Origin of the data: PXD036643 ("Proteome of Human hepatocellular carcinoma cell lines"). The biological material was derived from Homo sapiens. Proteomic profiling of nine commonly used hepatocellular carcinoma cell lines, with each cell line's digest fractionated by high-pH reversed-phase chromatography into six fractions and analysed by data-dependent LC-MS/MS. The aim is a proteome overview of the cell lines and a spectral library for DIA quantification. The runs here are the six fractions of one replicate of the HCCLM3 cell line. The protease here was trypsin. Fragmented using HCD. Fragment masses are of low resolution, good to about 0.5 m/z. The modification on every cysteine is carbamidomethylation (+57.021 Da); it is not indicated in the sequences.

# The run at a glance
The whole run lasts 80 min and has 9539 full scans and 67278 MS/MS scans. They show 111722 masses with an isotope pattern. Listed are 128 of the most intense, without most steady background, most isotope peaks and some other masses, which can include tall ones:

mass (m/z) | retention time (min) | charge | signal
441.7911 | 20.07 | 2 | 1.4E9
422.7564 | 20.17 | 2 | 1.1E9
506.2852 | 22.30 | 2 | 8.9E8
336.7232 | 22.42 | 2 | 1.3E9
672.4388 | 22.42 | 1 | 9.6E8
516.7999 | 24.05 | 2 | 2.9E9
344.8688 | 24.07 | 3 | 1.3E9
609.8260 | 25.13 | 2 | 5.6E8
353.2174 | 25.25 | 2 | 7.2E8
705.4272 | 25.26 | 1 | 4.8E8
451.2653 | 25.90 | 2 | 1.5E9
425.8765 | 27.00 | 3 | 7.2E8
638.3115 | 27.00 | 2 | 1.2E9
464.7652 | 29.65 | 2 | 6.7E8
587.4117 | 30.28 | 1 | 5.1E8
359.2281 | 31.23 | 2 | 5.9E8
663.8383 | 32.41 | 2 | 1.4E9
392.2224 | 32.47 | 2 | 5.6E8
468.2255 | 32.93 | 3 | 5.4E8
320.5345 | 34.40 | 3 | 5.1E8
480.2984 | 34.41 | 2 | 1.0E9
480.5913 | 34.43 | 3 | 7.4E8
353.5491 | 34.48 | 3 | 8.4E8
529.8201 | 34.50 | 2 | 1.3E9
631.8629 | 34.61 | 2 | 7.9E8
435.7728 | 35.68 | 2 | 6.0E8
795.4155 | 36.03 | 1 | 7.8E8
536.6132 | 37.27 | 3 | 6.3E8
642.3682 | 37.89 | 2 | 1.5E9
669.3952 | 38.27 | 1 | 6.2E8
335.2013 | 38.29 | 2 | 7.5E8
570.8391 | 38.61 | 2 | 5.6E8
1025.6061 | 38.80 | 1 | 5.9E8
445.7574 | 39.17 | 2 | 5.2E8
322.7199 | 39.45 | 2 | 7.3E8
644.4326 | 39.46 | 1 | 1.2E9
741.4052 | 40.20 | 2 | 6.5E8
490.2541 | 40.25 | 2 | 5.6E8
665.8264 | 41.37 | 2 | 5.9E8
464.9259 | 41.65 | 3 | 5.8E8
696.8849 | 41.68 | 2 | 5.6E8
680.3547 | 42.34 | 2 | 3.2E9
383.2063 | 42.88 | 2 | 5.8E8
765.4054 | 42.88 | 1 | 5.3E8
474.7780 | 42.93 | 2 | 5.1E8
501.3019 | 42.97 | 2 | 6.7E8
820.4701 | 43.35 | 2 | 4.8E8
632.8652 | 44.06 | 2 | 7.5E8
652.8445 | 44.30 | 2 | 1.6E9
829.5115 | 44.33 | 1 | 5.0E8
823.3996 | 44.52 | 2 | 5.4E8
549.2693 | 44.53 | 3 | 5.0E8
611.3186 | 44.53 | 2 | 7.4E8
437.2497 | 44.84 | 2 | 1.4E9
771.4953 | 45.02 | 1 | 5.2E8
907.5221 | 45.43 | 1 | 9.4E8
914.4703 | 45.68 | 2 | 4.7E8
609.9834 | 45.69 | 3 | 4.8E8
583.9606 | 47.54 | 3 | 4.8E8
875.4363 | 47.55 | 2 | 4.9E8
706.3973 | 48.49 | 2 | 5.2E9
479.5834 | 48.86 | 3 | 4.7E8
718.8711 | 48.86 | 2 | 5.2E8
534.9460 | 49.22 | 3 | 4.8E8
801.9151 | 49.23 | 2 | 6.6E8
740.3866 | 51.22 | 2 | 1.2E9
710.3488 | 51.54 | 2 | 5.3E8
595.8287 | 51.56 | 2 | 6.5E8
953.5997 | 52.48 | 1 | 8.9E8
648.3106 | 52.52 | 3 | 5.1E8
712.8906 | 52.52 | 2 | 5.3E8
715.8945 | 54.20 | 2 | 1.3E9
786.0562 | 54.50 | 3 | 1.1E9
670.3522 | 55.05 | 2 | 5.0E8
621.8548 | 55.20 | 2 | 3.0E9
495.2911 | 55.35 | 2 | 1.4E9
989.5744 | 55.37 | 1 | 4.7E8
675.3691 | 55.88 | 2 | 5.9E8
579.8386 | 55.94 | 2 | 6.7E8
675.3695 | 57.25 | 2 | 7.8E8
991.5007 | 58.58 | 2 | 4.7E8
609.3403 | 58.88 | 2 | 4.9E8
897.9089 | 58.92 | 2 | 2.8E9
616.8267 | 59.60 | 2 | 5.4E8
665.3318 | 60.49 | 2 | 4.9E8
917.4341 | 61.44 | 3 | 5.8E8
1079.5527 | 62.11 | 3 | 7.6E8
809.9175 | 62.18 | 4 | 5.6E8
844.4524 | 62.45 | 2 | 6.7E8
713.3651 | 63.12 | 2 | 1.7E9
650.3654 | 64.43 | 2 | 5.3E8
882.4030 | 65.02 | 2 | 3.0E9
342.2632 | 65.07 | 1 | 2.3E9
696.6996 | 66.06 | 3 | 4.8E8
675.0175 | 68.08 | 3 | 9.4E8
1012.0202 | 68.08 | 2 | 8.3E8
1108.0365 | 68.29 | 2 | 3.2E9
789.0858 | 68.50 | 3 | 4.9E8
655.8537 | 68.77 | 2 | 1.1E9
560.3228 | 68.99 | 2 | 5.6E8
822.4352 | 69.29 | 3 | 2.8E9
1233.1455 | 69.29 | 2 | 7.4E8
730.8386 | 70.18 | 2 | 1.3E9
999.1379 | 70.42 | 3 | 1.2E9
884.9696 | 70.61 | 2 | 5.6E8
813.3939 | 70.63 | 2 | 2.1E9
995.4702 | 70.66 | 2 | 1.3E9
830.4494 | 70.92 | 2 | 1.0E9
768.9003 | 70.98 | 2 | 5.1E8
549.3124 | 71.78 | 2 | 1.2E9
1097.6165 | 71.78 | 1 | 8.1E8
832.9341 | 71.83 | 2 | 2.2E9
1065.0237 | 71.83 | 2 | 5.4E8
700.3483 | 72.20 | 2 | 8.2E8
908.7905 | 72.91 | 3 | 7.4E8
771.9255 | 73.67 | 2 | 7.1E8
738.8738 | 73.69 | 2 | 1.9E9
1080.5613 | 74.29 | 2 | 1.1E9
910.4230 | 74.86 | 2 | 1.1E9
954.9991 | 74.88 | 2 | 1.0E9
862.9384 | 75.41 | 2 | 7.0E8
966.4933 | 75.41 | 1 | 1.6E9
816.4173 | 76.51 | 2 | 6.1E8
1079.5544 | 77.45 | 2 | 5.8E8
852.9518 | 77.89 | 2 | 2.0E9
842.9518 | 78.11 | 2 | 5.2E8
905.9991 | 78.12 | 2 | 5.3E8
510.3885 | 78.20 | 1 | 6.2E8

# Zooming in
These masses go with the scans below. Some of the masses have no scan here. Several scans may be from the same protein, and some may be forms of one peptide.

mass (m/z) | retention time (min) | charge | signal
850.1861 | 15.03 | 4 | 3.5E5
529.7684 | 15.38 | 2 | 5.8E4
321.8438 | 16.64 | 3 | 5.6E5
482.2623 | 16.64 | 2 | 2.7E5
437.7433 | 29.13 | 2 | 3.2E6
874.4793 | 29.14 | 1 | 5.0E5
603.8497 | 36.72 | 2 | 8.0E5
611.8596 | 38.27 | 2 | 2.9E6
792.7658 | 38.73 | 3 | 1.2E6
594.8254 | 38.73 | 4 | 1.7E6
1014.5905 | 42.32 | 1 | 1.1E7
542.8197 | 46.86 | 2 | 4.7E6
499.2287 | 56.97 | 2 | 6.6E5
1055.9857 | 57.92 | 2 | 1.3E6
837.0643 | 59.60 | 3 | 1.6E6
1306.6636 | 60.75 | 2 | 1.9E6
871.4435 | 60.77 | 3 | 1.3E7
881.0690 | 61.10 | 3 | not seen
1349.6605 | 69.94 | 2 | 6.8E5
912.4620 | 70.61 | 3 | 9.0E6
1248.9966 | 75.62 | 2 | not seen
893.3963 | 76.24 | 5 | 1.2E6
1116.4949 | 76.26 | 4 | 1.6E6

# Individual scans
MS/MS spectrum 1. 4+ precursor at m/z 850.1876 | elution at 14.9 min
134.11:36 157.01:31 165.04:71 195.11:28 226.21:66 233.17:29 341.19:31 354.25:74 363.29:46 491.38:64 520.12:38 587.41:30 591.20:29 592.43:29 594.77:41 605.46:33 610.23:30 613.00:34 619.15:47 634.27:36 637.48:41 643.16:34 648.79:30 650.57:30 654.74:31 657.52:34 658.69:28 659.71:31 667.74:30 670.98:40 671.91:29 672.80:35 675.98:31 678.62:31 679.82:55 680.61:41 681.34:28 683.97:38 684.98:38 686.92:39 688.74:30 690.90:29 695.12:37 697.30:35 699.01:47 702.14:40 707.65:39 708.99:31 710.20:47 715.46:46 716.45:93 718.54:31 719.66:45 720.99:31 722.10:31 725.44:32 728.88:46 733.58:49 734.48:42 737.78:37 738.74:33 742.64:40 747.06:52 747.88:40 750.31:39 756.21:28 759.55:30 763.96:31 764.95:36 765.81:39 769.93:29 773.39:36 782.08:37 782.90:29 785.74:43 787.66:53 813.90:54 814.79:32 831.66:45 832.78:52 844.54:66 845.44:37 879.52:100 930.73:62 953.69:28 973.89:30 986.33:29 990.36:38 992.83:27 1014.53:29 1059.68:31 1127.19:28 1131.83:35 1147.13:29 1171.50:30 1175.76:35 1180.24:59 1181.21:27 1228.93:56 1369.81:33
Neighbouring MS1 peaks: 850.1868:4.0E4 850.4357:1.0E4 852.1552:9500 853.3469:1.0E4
Interpretation: no reliable match

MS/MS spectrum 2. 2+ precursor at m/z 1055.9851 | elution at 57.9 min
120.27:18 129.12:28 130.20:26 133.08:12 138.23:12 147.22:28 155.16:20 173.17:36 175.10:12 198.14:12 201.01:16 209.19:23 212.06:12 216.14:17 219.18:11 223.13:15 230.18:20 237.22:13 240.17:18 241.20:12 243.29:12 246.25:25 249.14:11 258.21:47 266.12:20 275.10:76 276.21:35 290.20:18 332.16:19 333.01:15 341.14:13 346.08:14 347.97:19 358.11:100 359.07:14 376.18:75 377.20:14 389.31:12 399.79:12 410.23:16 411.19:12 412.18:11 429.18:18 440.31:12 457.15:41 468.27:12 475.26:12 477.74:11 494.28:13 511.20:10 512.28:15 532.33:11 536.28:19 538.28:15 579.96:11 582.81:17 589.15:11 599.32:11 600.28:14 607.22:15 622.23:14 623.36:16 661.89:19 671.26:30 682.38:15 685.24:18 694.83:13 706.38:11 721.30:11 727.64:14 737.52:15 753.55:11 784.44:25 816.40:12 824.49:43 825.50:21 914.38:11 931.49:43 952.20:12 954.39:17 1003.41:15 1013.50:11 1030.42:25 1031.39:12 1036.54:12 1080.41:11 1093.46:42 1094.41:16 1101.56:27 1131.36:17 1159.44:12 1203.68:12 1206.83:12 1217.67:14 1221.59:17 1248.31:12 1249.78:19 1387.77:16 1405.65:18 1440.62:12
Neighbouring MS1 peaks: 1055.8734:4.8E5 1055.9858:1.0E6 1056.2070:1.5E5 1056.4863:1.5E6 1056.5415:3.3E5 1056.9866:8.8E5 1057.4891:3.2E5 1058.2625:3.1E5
Interpretation: CNTVFGSQHQMDVAFLEK [99%]
Ion assignments: {"y1": 147.22, "y2": 276.21, "y3": 389.31, "y4": 536.28, "y6": 706.38, "y10": 1217.67, "b2": 275.10, "b3": 376.18, "b4": 475.26, "b5": 622.23, "b10": 1159.44, "b12": 1405.65, "y1-18": 129.12, "b3-18": 358.11, "b4-18": 457.15, "b9-18": 1013.50, "a1": 133.08, "y2-18 or b2-17": 258.21, "immonium F": 120.27, "b3 isotope": 377.20}

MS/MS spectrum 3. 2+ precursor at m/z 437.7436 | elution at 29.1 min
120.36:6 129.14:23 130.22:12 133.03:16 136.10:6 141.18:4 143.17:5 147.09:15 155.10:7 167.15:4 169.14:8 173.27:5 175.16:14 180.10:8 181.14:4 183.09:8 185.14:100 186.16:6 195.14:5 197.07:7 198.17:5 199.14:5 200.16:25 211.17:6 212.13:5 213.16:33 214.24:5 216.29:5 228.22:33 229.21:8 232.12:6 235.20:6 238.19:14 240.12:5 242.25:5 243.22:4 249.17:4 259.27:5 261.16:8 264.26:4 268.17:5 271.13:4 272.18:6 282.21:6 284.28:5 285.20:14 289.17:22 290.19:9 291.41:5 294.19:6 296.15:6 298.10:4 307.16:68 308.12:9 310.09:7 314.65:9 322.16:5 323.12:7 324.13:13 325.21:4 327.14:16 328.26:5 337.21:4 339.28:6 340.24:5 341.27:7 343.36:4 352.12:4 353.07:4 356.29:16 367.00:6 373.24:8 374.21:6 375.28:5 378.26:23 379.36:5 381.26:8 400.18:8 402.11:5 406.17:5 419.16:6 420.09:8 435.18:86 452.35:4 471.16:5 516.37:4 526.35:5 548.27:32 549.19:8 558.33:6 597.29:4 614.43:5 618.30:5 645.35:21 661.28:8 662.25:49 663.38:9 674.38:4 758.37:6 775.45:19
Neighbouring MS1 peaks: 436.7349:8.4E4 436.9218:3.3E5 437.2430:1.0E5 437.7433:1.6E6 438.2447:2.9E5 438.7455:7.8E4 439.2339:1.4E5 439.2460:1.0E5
Interpretation: VLNIGACK [99%]
Ion assignments: {"y1": 147.09, "y2": 307.16, "y3": 378.26, "y4": 435.18, "y5": 548.27, "y6": 662.25, "y7": 775.45, "b2": 213.16, "b3": 327.14, "y1-18": 129.14, "y2-18": 289.17, "y7-17": 758.37, "b2-18": 195.14, "b3-17": 310.09, "a2": 185.14, "y3 isotope": 379.36, "y5 isotope": 549.19, "y6 isotope": 663.38}

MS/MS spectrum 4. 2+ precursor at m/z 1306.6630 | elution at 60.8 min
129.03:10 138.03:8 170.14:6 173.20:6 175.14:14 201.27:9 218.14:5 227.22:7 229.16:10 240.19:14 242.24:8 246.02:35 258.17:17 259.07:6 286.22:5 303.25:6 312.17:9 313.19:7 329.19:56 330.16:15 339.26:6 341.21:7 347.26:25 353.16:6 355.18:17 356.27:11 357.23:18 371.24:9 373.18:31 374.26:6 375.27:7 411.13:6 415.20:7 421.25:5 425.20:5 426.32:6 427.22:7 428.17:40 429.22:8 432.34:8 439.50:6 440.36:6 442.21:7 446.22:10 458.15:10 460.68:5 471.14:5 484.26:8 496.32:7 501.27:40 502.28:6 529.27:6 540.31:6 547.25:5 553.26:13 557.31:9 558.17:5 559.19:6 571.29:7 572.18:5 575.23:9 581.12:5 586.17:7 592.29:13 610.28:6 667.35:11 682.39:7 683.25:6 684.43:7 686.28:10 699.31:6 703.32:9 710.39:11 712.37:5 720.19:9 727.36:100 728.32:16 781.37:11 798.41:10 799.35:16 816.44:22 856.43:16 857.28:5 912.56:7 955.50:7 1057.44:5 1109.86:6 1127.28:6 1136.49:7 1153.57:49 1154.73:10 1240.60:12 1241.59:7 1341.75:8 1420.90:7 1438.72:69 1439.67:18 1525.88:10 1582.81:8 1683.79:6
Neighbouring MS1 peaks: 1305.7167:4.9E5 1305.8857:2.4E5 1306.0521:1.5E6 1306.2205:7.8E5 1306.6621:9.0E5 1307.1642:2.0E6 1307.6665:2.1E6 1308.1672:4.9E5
Interpretation: NMTVEQLLTGSPTSPTVEPEKPTR [99%]
Ion assignments: {"y1": 175.14, "y3": 373.18, "y4": 501.27, "y6": 727.36, "y7": 856.43, "y8": 955.50, "y10": 1153.57, "y11": 1240.60, "y12": 1341.75, "y13": 1438.72, "y13^2+": 720.19, "y14": 1525.88, "y15": 1582.81, "y16": 1683.79, "b2": 246.02, "b3": 347.26, "b4": 446.22, "b5": 575.23, "b6": 703.32, "b7": 816.44, "y2-18": 258.17, "y3-18": 355.18, "y4-17": 484.26, "y6-17": 710.39, "y10-17": 1136.49, "b2-17": 229.16, "b3-18": 329.19, "b4-18": 428.17, "b5-18": 557.31, "b6-17": 686.28, "b7-18": 798.41, "b7-17": 799.35, "b8-17": 912.56, "a2": 218.14, "a5": 547.25, "y3 isotope": 374.26, "y4 isotope": 502.28, "y6 isotope": 728.32, "y7 isotope": 857.28, "y10 isotope": 1154.73, "y11 isotope": 1241.59, "y13 isotope": 1439.67}

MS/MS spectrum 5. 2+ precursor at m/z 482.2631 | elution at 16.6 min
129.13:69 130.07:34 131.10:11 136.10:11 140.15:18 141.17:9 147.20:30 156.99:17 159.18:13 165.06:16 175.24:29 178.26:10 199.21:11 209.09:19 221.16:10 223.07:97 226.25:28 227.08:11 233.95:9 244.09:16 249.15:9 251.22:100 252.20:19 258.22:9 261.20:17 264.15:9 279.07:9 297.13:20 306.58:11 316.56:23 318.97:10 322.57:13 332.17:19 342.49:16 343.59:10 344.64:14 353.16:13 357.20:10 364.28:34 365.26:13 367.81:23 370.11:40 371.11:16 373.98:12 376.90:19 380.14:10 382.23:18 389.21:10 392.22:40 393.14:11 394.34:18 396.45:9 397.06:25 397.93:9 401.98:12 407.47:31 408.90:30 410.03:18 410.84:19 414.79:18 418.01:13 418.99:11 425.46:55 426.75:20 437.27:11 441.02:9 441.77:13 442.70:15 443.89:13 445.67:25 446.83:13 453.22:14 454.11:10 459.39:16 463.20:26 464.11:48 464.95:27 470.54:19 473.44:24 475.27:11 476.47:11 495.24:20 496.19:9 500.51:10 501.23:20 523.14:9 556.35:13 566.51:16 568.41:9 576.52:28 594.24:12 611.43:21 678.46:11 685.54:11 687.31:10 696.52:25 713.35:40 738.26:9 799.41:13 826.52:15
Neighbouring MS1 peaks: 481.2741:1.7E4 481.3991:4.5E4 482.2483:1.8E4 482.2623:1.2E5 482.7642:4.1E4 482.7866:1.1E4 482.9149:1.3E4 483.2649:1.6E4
Interpretation: HLHLMANK [99%]
Ion assignments: {"y1": 147.20, "y2": 261.20, "y3": 332.17, "y4": 463.20, "y5": 576.52, "y6": 713.35, "y7": 826.52, "b2": 251.22, "b4": 501.23, "y1-18": 129.13, "b3-18": 370.11, "a2": 223.07, "prec-18^2+": 473.44}

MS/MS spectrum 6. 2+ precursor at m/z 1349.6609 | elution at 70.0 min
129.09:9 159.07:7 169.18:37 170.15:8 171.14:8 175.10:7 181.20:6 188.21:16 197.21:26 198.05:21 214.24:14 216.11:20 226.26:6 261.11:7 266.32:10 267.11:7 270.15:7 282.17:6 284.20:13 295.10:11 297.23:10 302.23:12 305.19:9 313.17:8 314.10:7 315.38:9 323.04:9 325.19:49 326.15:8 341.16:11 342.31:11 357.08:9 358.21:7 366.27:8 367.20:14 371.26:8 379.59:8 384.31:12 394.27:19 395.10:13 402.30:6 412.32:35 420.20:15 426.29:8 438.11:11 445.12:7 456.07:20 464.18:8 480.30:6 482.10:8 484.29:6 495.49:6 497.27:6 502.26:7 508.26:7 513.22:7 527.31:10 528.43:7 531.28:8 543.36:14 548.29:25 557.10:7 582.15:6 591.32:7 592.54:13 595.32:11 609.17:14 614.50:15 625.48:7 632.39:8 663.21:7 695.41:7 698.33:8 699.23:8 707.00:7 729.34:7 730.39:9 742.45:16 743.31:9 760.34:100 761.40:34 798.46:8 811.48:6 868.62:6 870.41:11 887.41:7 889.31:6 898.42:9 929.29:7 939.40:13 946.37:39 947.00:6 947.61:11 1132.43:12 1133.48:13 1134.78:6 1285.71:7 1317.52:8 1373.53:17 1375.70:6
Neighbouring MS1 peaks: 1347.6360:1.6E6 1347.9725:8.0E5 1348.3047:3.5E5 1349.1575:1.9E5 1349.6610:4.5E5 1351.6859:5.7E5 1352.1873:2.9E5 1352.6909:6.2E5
Interpretation: NTPVQSPVSLGEDLQWWPDKDGTK selected as M+1 [90%]
Ion assignments: {"y3": 305.19, "y4": 420.20, "y5": 548.29, "y6": 663.21, "y7": 760.34, "y8": 946.37, "y9": 1132.43, "y11": 1373.53, "b2": 216.11, "b3": 313.17, "b4": 412.32, "y1-18": 129.09, "y5-17": 531.28, "y7-18": 742.45, "b3-18": 295.10, "b4-18": 394.27, "a2": 188.21, "a4": 384.31, "immonium W": 159.07, "y7 isotope": 761.40}

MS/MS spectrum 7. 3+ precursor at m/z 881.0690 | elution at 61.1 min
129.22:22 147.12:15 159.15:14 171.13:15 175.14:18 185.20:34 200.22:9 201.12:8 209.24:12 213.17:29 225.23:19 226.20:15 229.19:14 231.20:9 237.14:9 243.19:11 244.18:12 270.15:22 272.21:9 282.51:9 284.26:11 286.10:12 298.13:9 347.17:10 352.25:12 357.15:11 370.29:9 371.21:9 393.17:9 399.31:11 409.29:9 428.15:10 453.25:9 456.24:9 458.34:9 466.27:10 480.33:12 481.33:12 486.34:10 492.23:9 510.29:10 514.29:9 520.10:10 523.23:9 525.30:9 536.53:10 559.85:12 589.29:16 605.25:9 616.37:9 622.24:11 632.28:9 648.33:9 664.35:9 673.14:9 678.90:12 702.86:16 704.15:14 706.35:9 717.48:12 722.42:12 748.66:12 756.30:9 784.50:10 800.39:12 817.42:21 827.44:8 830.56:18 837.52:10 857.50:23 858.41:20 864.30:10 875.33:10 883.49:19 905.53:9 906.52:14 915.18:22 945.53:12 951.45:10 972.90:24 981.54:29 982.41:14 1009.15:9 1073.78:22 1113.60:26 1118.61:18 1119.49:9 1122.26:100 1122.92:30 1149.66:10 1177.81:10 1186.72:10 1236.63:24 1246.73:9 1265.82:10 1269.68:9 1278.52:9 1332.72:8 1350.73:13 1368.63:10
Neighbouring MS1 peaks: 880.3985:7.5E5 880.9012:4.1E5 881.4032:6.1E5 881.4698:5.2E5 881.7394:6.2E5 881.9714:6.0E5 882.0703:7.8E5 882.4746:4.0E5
Interpretation: LGVEPSDDDCVSVQHVCTIVSFR and a sodium ion in place of a proton (+21.982 Da), position not fixed by the fragments [90%]
Ion assignments: {"y1": 175.14, "y3": 409.29, "y6": 722.42, "y8": 981.54, "y9": 1118.61, "y10": 1246.73, "y15^2+": 915.18, "y18^2+": 1073.78, "y19^2+": 1122.26, "y20^2+": 1186.72, "b2": 171.13, "b3": 270.15, "b4": 399.31, "b11^2+": 605.25, "b12-18": 1278.52, "a4": 371.21, "y8 isotope": 982.41, "y9 isotope": 1119.49}

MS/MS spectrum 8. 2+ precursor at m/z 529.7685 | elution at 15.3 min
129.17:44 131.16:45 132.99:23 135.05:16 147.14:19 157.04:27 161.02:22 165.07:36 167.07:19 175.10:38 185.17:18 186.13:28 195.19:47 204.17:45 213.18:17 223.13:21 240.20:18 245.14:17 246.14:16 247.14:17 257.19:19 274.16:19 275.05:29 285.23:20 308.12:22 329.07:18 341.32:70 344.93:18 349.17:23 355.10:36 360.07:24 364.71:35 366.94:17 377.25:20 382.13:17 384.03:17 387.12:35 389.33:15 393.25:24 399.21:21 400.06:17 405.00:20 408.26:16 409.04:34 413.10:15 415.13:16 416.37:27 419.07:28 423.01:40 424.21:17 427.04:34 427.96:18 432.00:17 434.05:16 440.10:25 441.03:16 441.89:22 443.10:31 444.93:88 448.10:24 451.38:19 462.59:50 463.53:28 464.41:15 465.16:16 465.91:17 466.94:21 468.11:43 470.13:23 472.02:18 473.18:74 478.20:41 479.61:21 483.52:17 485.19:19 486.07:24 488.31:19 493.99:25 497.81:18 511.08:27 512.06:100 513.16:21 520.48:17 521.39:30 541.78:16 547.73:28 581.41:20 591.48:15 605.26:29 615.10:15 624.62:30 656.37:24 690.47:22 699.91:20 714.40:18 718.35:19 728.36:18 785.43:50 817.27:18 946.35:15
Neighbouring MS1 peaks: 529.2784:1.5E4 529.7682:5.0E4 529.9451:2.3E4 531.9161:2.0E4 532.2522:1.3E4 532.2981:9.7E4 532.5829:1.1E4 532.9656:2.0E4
Interpretation: LCGHLHHGK [99%]
Ion assignments: {"y1": 147.14, "y2": 204.17, "y3": 341.32, "y4": 478.20, "y5": 591.48, "y6": 728.36, "y6^2+": 364.71, "y7": 785.43, "y8^2+": 473.18, "b2": 274.16, "b4": 468.11, "b5": 581.41, "b6": 718.35, "y1-18": 129.17, "y2-18": 186.13}

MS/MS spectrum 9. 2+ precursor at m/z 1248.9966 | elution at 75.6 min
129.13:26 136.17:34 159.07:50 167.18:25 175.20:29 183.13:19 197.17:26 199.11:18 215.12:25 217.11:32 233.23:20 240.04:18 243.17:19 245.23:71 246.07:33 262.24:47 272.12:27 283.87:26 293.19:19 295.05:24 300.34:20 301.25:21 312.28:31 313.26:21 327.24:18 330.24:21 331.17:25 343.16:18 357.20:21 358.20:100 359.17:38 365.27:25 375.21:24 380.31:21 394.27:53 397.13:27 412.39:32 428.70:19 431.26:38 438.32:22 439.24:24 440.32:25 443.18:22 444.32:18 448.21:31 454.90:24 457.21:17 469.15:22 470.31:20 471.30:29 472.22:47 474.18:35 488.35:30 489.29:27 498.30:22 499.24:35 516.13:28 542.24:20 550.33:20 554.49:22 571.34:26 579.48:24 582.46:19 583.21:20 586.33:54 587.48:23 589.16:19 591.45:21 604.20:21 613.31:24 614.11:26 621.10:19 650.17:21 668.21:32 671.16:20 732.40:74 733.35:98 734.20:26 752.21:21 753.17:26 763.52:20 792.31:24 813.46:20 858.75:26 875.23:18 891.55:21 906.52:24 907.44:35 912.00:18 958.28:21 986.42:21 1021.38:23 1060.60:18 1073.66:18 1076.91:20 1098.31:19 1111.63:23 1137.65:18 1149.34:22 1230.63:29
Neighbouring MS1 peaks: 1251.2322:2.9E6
Interpretation: IMSCSPDTQCSRDHSMEDPDK selected as M+1 [55%] or another sequence or form [45%]
Ion assignments: {"y2": 262.24, "y4": 474.18, "y8": 958.28, "b2": 245.23, "y1-18": 129.13, "y4-17": 457.21, "a2": 217.11}

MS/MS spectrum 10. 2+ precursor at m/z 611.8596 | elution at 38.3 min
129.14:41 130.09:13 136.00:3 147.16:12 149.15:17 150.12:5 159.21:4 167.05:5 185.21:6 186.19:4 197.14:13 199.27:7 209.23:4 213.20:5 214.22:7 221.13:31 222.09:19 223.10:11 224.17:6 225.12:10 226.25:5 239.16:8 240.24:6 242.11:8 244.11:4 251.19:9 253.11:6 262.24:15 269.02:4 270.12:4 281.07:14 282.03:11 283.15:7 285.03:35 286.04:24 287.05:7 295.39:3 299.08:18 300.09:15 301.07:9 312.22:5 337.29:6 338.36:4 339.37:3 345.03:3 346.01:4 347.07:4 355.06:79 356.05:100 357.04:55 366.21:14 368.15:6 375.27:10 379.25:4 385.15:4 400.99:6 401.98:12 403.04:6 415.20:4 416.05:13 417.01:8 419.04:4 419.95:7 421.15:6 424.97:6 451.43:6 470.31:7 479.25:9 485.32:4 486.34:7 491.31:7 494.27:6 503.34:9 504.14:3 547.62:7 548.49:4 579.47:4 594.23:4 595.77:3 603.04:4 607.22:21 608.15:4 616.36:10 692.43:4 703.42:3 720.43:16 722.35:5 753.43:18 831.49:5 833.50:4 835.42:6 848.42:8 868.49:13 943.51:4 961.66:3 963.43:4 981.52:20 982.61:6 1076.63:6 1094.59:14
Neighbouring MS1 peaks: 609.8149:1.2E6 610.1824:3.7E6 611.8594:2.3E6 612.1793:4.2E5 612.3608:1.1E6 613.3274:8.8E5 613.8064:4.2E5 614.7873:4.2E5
Interpretation: KLLDHLQLDK [99%]
Ion assignments: {"y1": 147.16, "y2": 262.24, "y3": 375.27, "y4": 503.34, "y5": 616.36, "y6": 753.43, "y7": 868.49, "y8": 981.52, "y9": 1094.59, "b2": 242.11, "b3": 355.06, "b4": 470.31, "b5": 607.22, "b6": 720.43, "b7": 848.42, "b8": 961.66, "y1-18": 129.14, "y2-18": 244.11, "y4-18": 485.32, "y4-17": 486.34, "y8-18": 963.43, "b2-17": 225.12, "b3-18": 337.29, "b6-17": 703.42, "b7-17": 831.49, "b8-18": 943.51, "a2": 214.22, "y4 isotope": 504.14, "b5 isotope": 608.15, "y8 isotope": 982.61}

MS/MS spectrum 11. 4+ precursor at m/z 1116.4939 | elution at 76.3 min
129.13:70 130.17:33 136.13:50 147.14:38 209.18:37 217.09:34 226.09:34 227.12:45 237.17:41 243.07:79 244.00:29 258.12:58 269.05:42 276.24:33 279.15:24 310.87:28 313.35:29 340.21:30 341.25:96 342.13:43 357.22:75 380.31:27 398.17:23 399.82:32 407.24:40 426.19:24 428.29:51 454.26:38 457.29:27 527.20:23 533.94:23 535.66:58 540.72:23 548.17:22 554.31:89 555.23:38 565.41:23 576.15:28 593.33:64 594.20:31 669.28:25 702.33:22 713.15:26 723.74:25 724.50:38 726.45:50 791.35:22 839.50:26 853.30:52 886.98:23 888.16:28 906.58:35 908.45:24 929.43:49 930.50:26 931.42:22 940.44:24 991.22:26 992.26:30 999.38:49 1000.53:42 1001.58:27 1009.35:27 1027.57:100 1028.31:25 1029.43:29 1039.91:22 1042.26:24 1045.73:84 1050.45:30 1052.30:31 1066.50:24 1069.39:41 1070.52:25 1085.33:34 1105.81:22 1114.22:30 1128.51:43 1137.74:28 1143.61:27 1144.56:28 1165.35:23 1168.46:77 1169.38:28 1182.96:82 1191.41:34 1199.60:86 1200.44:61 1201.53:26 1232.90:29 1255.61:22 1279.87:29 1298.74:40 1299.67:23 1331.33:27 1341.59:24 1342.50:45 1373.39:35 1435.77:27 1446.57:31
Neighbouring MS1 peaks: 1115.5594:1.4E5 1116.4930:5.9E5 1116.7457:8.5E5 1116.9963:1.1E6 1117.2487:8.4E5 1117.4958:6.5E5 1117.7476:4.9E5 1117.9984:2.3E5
Interpretation: NQNVHMESEVYDTPENIVHGSGSQLFDHVAECLGDFMEK [99%]
Ion assignments: {"y1": 147.14, "y2": 276.24, "y3": 407.24, "y4": 554.31, "y5": 669.28, "y6": 726.45, "y7": 839.50, "y8": 999.38, "y9": 1128.51, "y10": 1199.60, "y11": 1298.74, "y12": 1435.77, "y19^2+": 1085.33, "y20^2+": 1114.22, "y21^2+": 1182.96, "b2": 243.07, "b3": 357.22, "b5": 593.33, "b7": 853.30, "b8": 940.44, "b9": 1069.39, "b10": 1168.46, "b12": 1446.57, "b21^2+": 1191.41, "y1-18": 129.13, "y23-18^2+": 1279.87, "b3-17": 340.21, "immonium Y": 136.13, "y4 isotope": 555.23, "b5 isotope": 594.20, "b9 isotope": 1070.52, "b10 isotope": 1169.38, "y10 isotope": 1200.44, "y11 isotope": 1299.67}

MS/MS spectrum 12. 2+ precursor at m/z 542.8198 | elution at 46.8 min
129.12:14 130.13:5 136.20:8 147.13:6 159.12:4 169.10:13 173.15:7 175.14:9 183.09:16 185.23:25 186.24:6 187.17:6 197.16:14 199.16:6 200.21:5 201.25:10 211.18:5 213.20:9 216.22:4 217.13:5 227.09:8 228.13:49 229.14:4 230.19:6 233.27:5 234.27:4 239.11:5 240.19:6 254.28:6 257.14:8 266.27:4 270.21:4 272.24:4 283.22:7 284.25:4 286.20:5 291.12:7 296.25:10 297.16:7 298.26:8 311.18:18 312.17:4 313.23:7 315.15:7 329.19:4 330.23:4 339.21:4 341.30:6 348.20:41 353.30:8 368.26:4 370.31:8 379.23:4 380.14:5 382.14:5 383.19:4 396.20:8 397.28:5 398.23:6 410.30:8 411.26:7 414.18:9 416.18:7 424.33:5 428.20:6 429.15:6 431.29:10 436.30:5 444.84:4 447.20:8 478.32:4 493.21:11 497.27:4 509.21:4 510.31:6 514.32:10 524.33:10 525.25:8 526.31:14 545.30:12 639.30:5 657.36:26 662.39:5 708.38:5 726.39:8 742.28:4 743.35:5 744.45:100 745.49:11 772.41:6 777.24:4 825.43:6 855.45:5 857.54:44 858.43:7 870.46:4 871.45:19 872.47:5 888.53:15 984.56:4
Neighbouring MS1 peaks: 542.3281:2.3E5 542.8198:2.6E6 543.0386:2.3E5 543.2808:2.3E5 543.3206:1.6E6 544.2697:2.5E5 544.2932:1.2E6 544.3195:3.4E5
Interpretation: AGVISLPVGGSK [99%]
Ion assignments: {"y1": 147.13, "y3": 291.12, "y4": 348.20, "y5": 447.20, "y7": 657.36, "y8": 744.45, "y9": 857.54, "b2": 129.12, "b3": 228.13, "b4": 341.30, "b5": 428.20, "y2-17": 217.13, "y4-18": 330.23, "y6-18": 526.31, "y8-18": 726.39, "b5-18": 410.30, "a4": 313.23, "y8 isotope": 745.49, "y9 isotope": 858.43}

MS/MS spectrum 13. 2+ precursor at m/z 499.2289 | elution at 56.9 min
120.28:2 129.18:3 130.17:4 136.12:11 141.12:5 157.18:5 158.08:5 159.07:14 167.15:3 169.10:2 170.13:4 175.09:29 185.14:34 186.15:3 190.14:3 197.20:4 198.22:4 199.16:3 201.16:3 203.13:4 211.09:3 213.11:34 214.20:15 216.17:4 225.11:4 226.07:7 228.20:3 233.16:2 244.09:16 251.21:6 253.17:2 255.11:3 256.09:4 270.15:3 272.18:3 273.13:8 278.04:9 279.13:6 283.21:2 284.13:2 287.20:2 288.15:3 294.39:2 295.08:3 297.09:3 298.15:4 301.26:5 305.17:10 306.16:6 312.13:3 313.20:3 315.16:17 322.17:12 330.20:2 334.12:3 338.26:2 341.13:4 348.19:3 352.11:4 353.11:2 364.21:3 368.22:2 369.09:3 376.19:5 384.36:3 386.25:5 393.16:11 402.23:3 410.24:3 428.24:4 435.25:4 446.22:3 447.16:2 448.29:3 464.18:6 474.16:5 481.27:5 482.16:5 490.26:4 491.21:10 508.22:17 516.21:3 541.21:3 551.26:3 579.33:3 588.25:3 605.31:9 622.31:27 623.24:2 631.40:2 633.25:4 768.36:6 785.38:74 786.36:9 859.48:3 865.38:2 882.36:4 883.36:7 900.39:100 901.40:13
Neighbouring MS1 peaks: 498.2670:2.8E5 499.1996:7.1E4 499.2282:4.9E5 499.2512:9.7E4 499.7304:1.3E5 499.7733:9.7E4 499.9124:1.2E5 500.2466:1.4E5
Interpretation: PDYNWFR [99%]
Ion assignments: {"y1": 175.09, "y2": 322.17, "y3": 508.22, "y4": 622.31, "y5": 785.38, "y5^2+": 393.16, "y6": 900.39, "b2": 213.11, "b3": 376.19, "y1-17": 158.08, "y2-17": 305.17, "y4-17": 605.31, "y5-17": 768.36, "y6-18": 882.36, "y6-17": 883.36, "a2": 185.14, "a3": 348.19, "immonium Y": 136.12, "immonium W": 159.07, "y4 isotope": 623.24, "y5 isotope": 786.36, "y6 isotope": 901.40}

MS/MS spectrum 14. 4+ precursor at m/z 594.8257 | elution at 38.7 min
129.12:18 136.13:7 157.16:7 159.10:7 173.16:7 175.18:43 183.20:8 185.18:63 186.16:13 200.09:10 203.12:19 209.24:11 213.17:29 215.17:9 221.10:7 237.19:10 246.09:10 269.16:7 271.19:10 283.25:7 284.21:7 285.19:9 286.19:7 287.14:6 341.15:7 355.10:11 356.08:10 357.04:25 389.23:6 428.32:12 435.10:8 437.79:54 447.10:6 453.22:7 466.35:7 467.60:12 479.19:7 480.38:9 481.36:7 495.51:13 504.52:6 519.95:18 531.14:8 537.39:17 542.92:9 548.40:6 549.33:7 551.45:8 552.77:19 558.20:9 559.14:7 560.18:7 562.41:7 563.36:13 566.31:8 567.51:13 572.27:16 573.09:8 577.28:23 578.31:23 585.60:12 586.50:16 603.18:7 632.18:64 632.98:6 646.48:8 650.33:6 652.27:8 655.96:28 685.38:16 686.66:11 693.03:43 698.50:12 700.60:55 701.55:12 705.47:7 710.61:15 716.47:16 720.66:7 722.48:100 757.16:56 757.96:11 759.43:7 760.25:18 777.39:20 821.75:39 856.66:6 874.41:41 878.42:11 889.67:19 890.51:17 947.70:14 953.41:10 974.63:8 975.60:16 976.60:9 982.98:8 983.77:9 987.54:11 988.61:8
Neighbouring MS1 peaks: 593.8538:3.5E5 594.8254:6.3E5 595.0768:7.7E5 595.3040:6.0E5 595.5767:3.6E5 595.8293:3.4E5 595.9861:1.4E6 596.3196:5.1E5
Interpretation: VLAQADHELHGAQLSLRPAPPR [99%]
Ion assignments: {"y1": 175.18, "y5": 537.39, "y13^2+": 700.60, "y14^2+": 757.16, "y15^2+": 821.75, "y17^2+": 947.70, "y18^2+": 982.98, "y18^3+": 655.96, "y20^3+": 722.48, "b2": 213.17, "b11^2+": 586.50, "y1-18": 157.16, "b5-17": 466.35, "a2": 185.18, "y12^2+ or y17^3+": 632.18}

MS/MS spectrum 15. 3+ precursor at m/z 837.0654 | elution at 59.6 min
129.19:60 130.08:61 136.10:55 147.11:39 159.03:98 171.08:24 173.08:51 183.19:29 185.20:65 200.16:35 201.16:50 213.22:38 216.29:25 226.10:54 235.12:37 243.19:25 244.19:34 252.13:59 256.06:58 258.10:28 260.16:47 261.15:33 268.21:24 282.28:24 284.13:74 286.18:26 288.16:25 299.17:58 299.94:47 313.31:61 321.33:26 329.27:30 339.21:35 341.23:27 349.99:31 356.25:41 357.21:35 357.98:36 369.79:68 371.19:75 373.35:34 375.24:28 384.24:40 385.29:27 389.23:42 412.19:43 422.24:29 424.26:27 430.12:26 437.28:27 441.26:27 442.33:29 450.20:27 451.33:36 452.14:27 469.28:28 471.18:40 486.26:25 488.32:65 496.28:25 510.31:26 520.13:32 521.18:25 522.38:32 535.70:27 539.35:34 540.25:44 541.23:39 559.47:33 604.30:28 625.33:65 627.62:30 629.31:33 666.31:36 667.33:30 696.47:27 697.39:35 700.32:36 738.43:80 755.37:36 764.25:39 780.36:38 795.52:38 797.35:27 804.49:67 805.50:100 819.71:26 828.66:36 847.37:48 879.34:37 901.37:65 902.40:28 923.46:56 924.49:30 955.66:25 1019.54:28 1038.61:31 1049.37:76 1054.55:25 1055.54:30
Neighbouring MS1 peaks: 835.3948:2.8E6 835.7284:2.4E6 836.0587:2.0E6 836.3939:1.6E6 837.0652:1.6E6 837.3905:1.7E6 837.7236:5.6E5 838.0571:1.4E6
Interpretation: NHHVHLYPWSSLDGAEGSFDIK [99%]
Ion assignments: {"y1": 147.11, "y2": 260.16, "y3": 375.24, "y4": 522.38, "y6": 666.31, "y7": 795.52, "y9": 923.46, "y10": 1038.61, "b2": 252.13, "b3": 389.23, "b4": 488.32, "b5": 625.33, "b5^2+": 313.31, "b6": 738.43, "b6^2+": 369.79, "b7": 901.37, "b7^2+": 451.33, "y2-17": 243.19, "immonium Y": 136.10, "immonium W": 159.03, "b7 isotope": 902.40, "y9 isotope": 924.49}

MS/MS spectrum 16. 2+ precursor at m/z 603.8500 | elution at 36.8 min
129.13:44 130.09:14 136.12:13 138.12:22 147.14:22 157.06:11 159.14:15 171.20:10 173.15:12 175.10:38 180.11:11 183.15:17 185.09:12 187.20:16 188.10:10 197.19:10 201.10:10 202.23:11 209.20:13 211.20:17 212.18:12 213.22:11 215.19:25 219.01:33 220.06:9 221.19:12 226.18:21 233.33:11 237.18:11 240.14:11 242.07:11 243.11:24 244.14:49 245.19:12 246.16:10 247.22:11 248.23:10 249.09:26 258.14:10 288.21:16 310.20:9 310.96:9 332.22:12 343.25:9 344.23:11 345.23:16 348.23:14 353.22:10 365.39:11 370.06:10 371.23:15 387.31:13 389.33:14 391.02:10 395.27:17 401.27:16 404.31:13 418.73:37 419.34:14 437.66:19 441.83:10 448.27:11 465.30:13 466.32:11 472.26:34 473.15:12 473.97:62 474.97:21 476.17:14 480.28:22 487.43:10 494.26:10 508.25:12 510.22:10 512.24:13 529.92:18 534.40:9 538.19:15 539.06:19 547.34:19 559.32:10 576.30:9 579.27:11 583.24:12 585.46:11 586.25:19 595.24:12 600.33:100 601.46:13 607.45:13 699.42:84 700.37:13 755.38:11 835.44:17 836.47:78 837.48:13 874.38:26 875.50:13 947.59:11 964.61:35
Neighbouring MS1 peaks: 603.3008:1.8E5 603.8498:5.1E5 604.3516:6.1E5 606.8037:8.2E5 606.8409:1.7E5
Interpretation: LEQHVQALLR [99%]
Ion assignments: {"y1": 175.10, "y2": 288.21, "y3": 401.27, "y4": 472.26, "y5": 600.33, "y6": 699.42, "y7": 836.47, "y7^2+": 418.73, "y8": 964.61, "b2": 243.11, "b3": 371.23, "b4": 508.25, "y1-18": 157.06, "b3-18": 353.22, "a2": 215.19, "a3": 343.25, "y4 isotope": 473.15, "y5 isotope": 601.46, "y6 isotope": 700.37, "y7 isotope": 837.48}

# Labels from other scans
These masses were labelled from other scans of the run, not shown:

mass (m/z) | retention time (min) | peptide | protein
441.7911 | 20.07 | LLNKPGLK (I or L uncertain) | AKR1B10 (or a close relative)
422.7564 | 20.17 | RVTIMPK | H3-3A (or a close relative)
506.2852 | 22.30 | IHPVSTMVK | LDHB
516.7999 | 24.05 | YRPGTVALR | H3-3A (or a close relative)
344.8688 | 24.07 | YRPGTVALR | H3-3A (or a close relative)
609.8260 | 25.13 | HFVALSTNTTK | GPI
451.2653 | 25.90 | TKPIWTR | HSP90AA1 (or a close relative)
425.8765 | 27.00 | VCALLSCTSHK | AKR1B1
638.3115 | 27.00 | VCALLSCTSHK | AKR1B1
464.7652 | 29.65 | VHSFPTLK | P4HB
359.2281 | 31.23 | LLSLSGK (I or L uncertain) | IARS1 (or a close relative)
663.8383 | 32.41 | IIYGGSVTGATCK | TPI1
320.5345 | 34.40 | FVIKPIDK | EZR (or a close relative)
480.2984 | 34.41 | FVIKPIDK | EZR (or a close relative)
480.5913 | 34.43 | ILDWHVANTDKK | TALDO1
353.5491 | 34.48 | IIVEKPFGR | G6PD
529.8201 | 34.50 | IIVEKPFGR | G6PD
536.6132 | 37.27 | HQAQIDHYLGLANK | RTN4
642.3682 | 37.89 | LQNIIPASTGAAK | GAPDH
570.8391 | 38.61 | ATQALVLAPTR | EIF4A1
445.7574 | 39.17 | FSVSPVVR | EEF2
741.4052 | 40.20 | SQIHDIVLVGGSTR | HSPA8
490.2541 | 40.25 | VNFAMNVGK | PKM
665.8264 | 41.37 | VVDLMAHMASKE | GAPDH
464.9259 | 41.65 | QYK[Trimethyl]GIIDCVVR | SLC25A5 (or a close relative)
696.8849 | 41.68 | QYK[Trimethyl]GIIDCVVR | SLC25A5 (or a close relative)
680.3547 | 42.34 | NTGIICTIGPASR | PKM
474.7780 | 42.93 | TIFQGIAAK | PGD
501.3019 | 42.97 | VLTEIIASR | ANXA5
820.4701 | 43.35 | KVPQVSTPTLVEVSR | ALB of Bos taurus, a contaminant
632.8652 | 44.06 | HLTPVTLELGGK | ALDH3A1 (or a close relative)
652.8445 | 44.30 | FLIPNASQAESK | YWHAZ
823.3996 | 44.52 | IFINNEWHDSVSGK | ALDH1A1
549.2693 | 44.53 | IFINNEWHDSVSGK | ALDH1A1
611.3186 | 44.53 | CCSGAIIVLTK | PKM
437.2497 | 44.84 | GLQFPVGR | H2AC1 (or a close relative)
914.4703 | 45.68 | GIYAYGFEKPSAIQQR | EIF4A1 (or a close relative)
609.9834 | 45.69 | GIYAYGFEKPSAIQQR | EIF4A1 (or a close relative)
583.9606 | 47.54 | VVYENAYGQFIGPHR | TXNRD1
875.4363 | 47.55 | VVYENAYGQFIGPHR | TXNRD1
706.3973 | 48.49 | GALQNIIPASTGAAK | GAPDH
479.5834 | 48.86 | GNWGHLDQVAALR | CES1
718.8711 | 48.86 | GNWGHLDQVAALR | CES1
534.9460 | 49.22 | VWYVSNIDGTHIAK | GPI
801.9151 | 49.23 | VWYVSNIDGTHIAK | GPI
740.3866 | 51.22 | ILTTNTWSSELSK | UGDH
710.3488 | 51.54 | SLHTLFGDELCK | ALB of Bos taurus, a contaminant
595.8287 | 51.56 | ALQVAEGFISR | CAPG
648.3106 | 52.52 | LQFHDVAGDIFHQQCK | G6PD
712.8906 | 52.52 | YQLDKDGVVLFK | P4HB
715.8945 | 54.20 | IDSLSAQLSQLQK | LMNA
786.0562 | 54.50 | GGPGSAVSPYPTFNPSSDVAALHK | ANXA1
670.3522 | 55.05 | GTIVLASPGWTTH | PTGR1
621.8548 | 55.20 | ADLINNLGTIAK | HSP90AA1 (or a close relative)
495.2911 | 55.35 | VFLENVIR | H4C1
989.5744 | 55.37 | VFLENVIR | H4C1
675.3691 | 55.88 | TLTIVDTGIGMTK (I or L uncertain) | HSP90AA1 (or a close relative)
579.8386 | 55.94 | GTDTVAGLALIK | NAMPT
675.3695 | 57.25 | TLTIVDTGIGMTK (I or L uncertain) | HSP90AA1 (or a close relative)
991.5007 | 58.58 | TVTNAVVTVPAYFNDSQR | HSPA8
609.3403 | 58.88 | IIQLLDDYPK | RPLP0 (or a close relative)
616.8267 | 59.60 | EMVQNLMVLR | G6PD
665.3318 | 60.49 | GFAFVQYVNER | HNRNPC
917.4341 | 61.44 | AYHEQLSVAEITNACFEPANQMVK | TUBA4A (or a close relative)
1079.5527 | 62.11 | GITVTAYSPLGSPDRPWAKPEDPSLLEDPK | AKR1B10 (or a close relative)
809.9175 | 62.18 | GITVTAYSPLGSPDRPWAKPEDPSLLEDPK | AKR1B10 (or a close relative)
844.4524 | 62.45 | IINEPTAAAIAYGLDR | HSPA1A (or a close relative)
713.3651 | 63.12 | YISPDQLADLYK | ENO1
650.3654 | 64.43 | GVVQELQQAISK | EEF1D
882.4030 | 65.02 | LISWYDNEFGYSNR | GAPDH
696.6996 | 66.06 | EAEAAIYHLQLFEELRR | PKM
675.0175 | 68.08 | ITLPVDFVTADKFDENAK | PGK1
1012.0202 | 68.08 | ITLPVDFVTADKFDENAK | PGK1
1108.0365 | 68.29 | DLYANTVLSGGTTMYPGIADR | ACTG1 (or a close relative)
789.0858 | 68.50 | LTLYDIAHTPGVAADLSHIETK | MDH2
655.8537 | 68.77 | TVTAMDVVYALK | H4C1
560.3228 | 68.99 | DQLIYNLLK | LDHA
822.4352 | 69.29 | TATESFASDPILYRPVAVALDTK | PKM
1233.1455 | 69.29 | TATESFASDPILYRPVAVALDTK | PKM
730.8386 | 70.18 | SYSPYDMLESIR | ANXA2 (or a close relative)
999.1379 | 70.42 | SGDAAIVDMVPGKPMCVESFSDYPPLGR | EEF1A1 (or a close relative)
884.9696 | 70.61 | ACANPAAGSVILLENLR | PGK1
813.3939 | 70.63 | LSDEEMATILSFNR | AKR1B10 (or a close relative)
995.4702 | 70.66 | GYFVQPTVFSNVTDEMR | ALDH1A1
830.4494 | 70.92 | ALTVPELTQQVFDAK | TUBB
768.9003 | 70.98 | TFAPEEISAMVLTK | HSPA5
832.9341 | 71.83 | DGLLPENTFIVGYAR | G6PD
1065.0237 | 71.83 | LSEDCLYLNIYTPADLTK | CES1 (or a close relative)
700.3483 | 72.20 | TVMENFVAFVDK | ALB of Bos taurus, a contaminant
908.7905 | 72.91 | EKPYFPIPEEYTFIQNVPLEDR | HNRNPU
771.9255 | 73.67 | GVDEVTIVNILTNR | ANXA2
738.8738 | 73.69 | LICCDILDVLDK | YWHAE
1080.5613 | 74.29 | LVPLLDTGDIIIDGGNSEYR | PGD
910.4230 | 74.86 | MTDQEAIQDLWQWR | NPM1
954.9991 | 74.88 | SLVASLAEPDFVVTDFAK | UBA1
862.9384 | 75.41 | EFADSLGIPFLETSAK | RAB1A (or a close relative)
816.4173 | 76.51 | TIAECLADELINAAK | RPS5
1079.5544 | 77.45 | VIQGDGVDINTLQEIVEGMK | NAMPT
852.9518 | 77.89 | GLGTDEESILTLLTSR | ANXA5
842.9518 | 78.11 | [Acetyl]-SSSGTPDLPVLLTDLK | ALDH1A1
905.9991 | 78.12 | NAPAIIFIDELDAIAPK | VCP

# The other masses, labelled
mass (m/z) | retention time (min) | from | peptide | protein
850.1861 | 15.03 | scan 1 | no label | -
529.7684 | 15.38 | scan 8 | LCGHLHHGK | EFTUD2
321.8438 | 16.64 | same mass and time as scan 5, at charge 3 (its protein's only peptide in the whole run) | HLHLMANK | THNSL1 (rests on one peptide)
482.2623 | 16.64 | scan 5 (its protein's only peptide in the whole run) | HLHLMANK | THNSL1 (rests on one peptide)
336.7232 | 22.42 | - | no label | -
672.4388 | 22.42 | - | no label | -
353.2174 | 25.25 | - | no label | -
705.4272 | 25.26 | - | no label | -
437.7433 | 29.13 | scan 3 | VLNIGACK | PPID
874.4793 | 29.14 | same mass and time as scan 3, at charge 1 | VLNIGACK | PPID
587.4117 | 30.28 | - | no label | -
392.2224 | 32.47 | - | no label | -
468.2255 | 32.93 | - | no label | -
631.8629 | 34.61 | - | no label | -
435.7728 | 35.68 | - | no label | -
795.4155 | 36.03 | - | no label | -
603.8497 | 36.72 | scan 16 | LEQHVQALLR | PARP10
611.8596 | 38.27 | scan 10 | KLLDHLQLDK | SPG21
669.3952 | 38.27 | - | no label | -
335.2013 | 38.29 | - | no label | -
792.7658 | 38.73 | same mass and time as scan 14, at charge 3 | VLAQADHELHGAQLSLRPAPPR | PARP10
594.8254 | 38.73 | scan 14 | VLAQADHELHGAQLSLRPAPPR | PARP10
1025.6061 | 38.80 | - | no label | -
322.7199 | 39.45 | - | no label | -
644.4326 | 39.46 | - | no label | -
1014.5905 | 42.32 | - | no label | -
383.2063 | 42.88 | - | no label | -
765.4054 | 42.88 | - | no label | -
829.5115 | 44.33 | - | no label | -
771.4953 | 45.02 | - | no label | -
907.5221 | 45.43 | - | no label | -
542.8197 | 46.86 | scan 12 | AGVISLPVGGSK | RBM15B
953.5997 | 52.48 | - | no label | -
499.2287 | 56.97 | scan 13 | PDYNWFR | SPG21
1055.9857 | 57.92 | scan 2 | CNTVFGSQHQMDVAFLEK | PDXDC1
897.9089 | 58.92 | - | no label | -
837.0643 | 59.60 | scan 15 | NHHVHLYPWSSLDGAEGSFDIK | CDC42BPB
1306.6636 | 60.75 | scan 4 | NMTVEQLLTGSPTSPTVEPEKPTR | UBE2O
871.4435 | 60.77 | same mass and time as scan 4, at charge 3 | NMTVEQLLTGSPTSPTVEPEKPTR | UBE2O
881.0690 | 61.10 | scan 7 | LGVEPSDDDCVSVQHVCTIVSFR with a sodium ion in place of a proton (+21.982 Da); the site is not settled | HK1
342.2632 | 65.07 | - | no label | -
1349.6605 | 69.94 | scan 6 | NTPVQSPVSLGEDLQWWPDKDGTK selected as M+1 | UBR5
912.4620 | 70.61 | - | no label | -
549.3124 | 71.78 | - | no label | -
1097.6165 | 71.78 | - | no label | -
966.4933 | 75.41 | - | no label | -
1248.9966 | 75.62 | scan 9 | IMSCSPDTQCSRDHSMEDPDK selected as M+1 (uncertain) | UBE2O, if the peptide is right
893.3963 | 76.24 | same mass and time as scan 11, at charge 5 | NQNVHMESEVYDTPENIVHGSGSQLFDHVAECLGDFMEK | HK1
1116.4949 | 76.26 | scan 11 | NQNVHMESEVYDTPENIVHGSGSQLFDHVAECLGDFMEK | HK1
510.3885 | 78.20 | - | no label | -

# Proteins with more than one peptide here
- Scans 7 and 11: 2 peptides of Hexokinase-1 (HK1, P19367). These scans cover residues 102-140 and 359-381 of its 917 residues.
- Scans 10 and 13: 2 peptides of Maspardin (SPG21, Q9NZD8). These scans cover residues 8-14 and 93-102 of its 308 residues.
- Scans 14 and 16: 2 peptides of Protein mono-ADP-ribosyltransferase PARP10 (PARP10, Q53GL7). These scans cover residues 65-86 and 105-114 of its 1025 residues.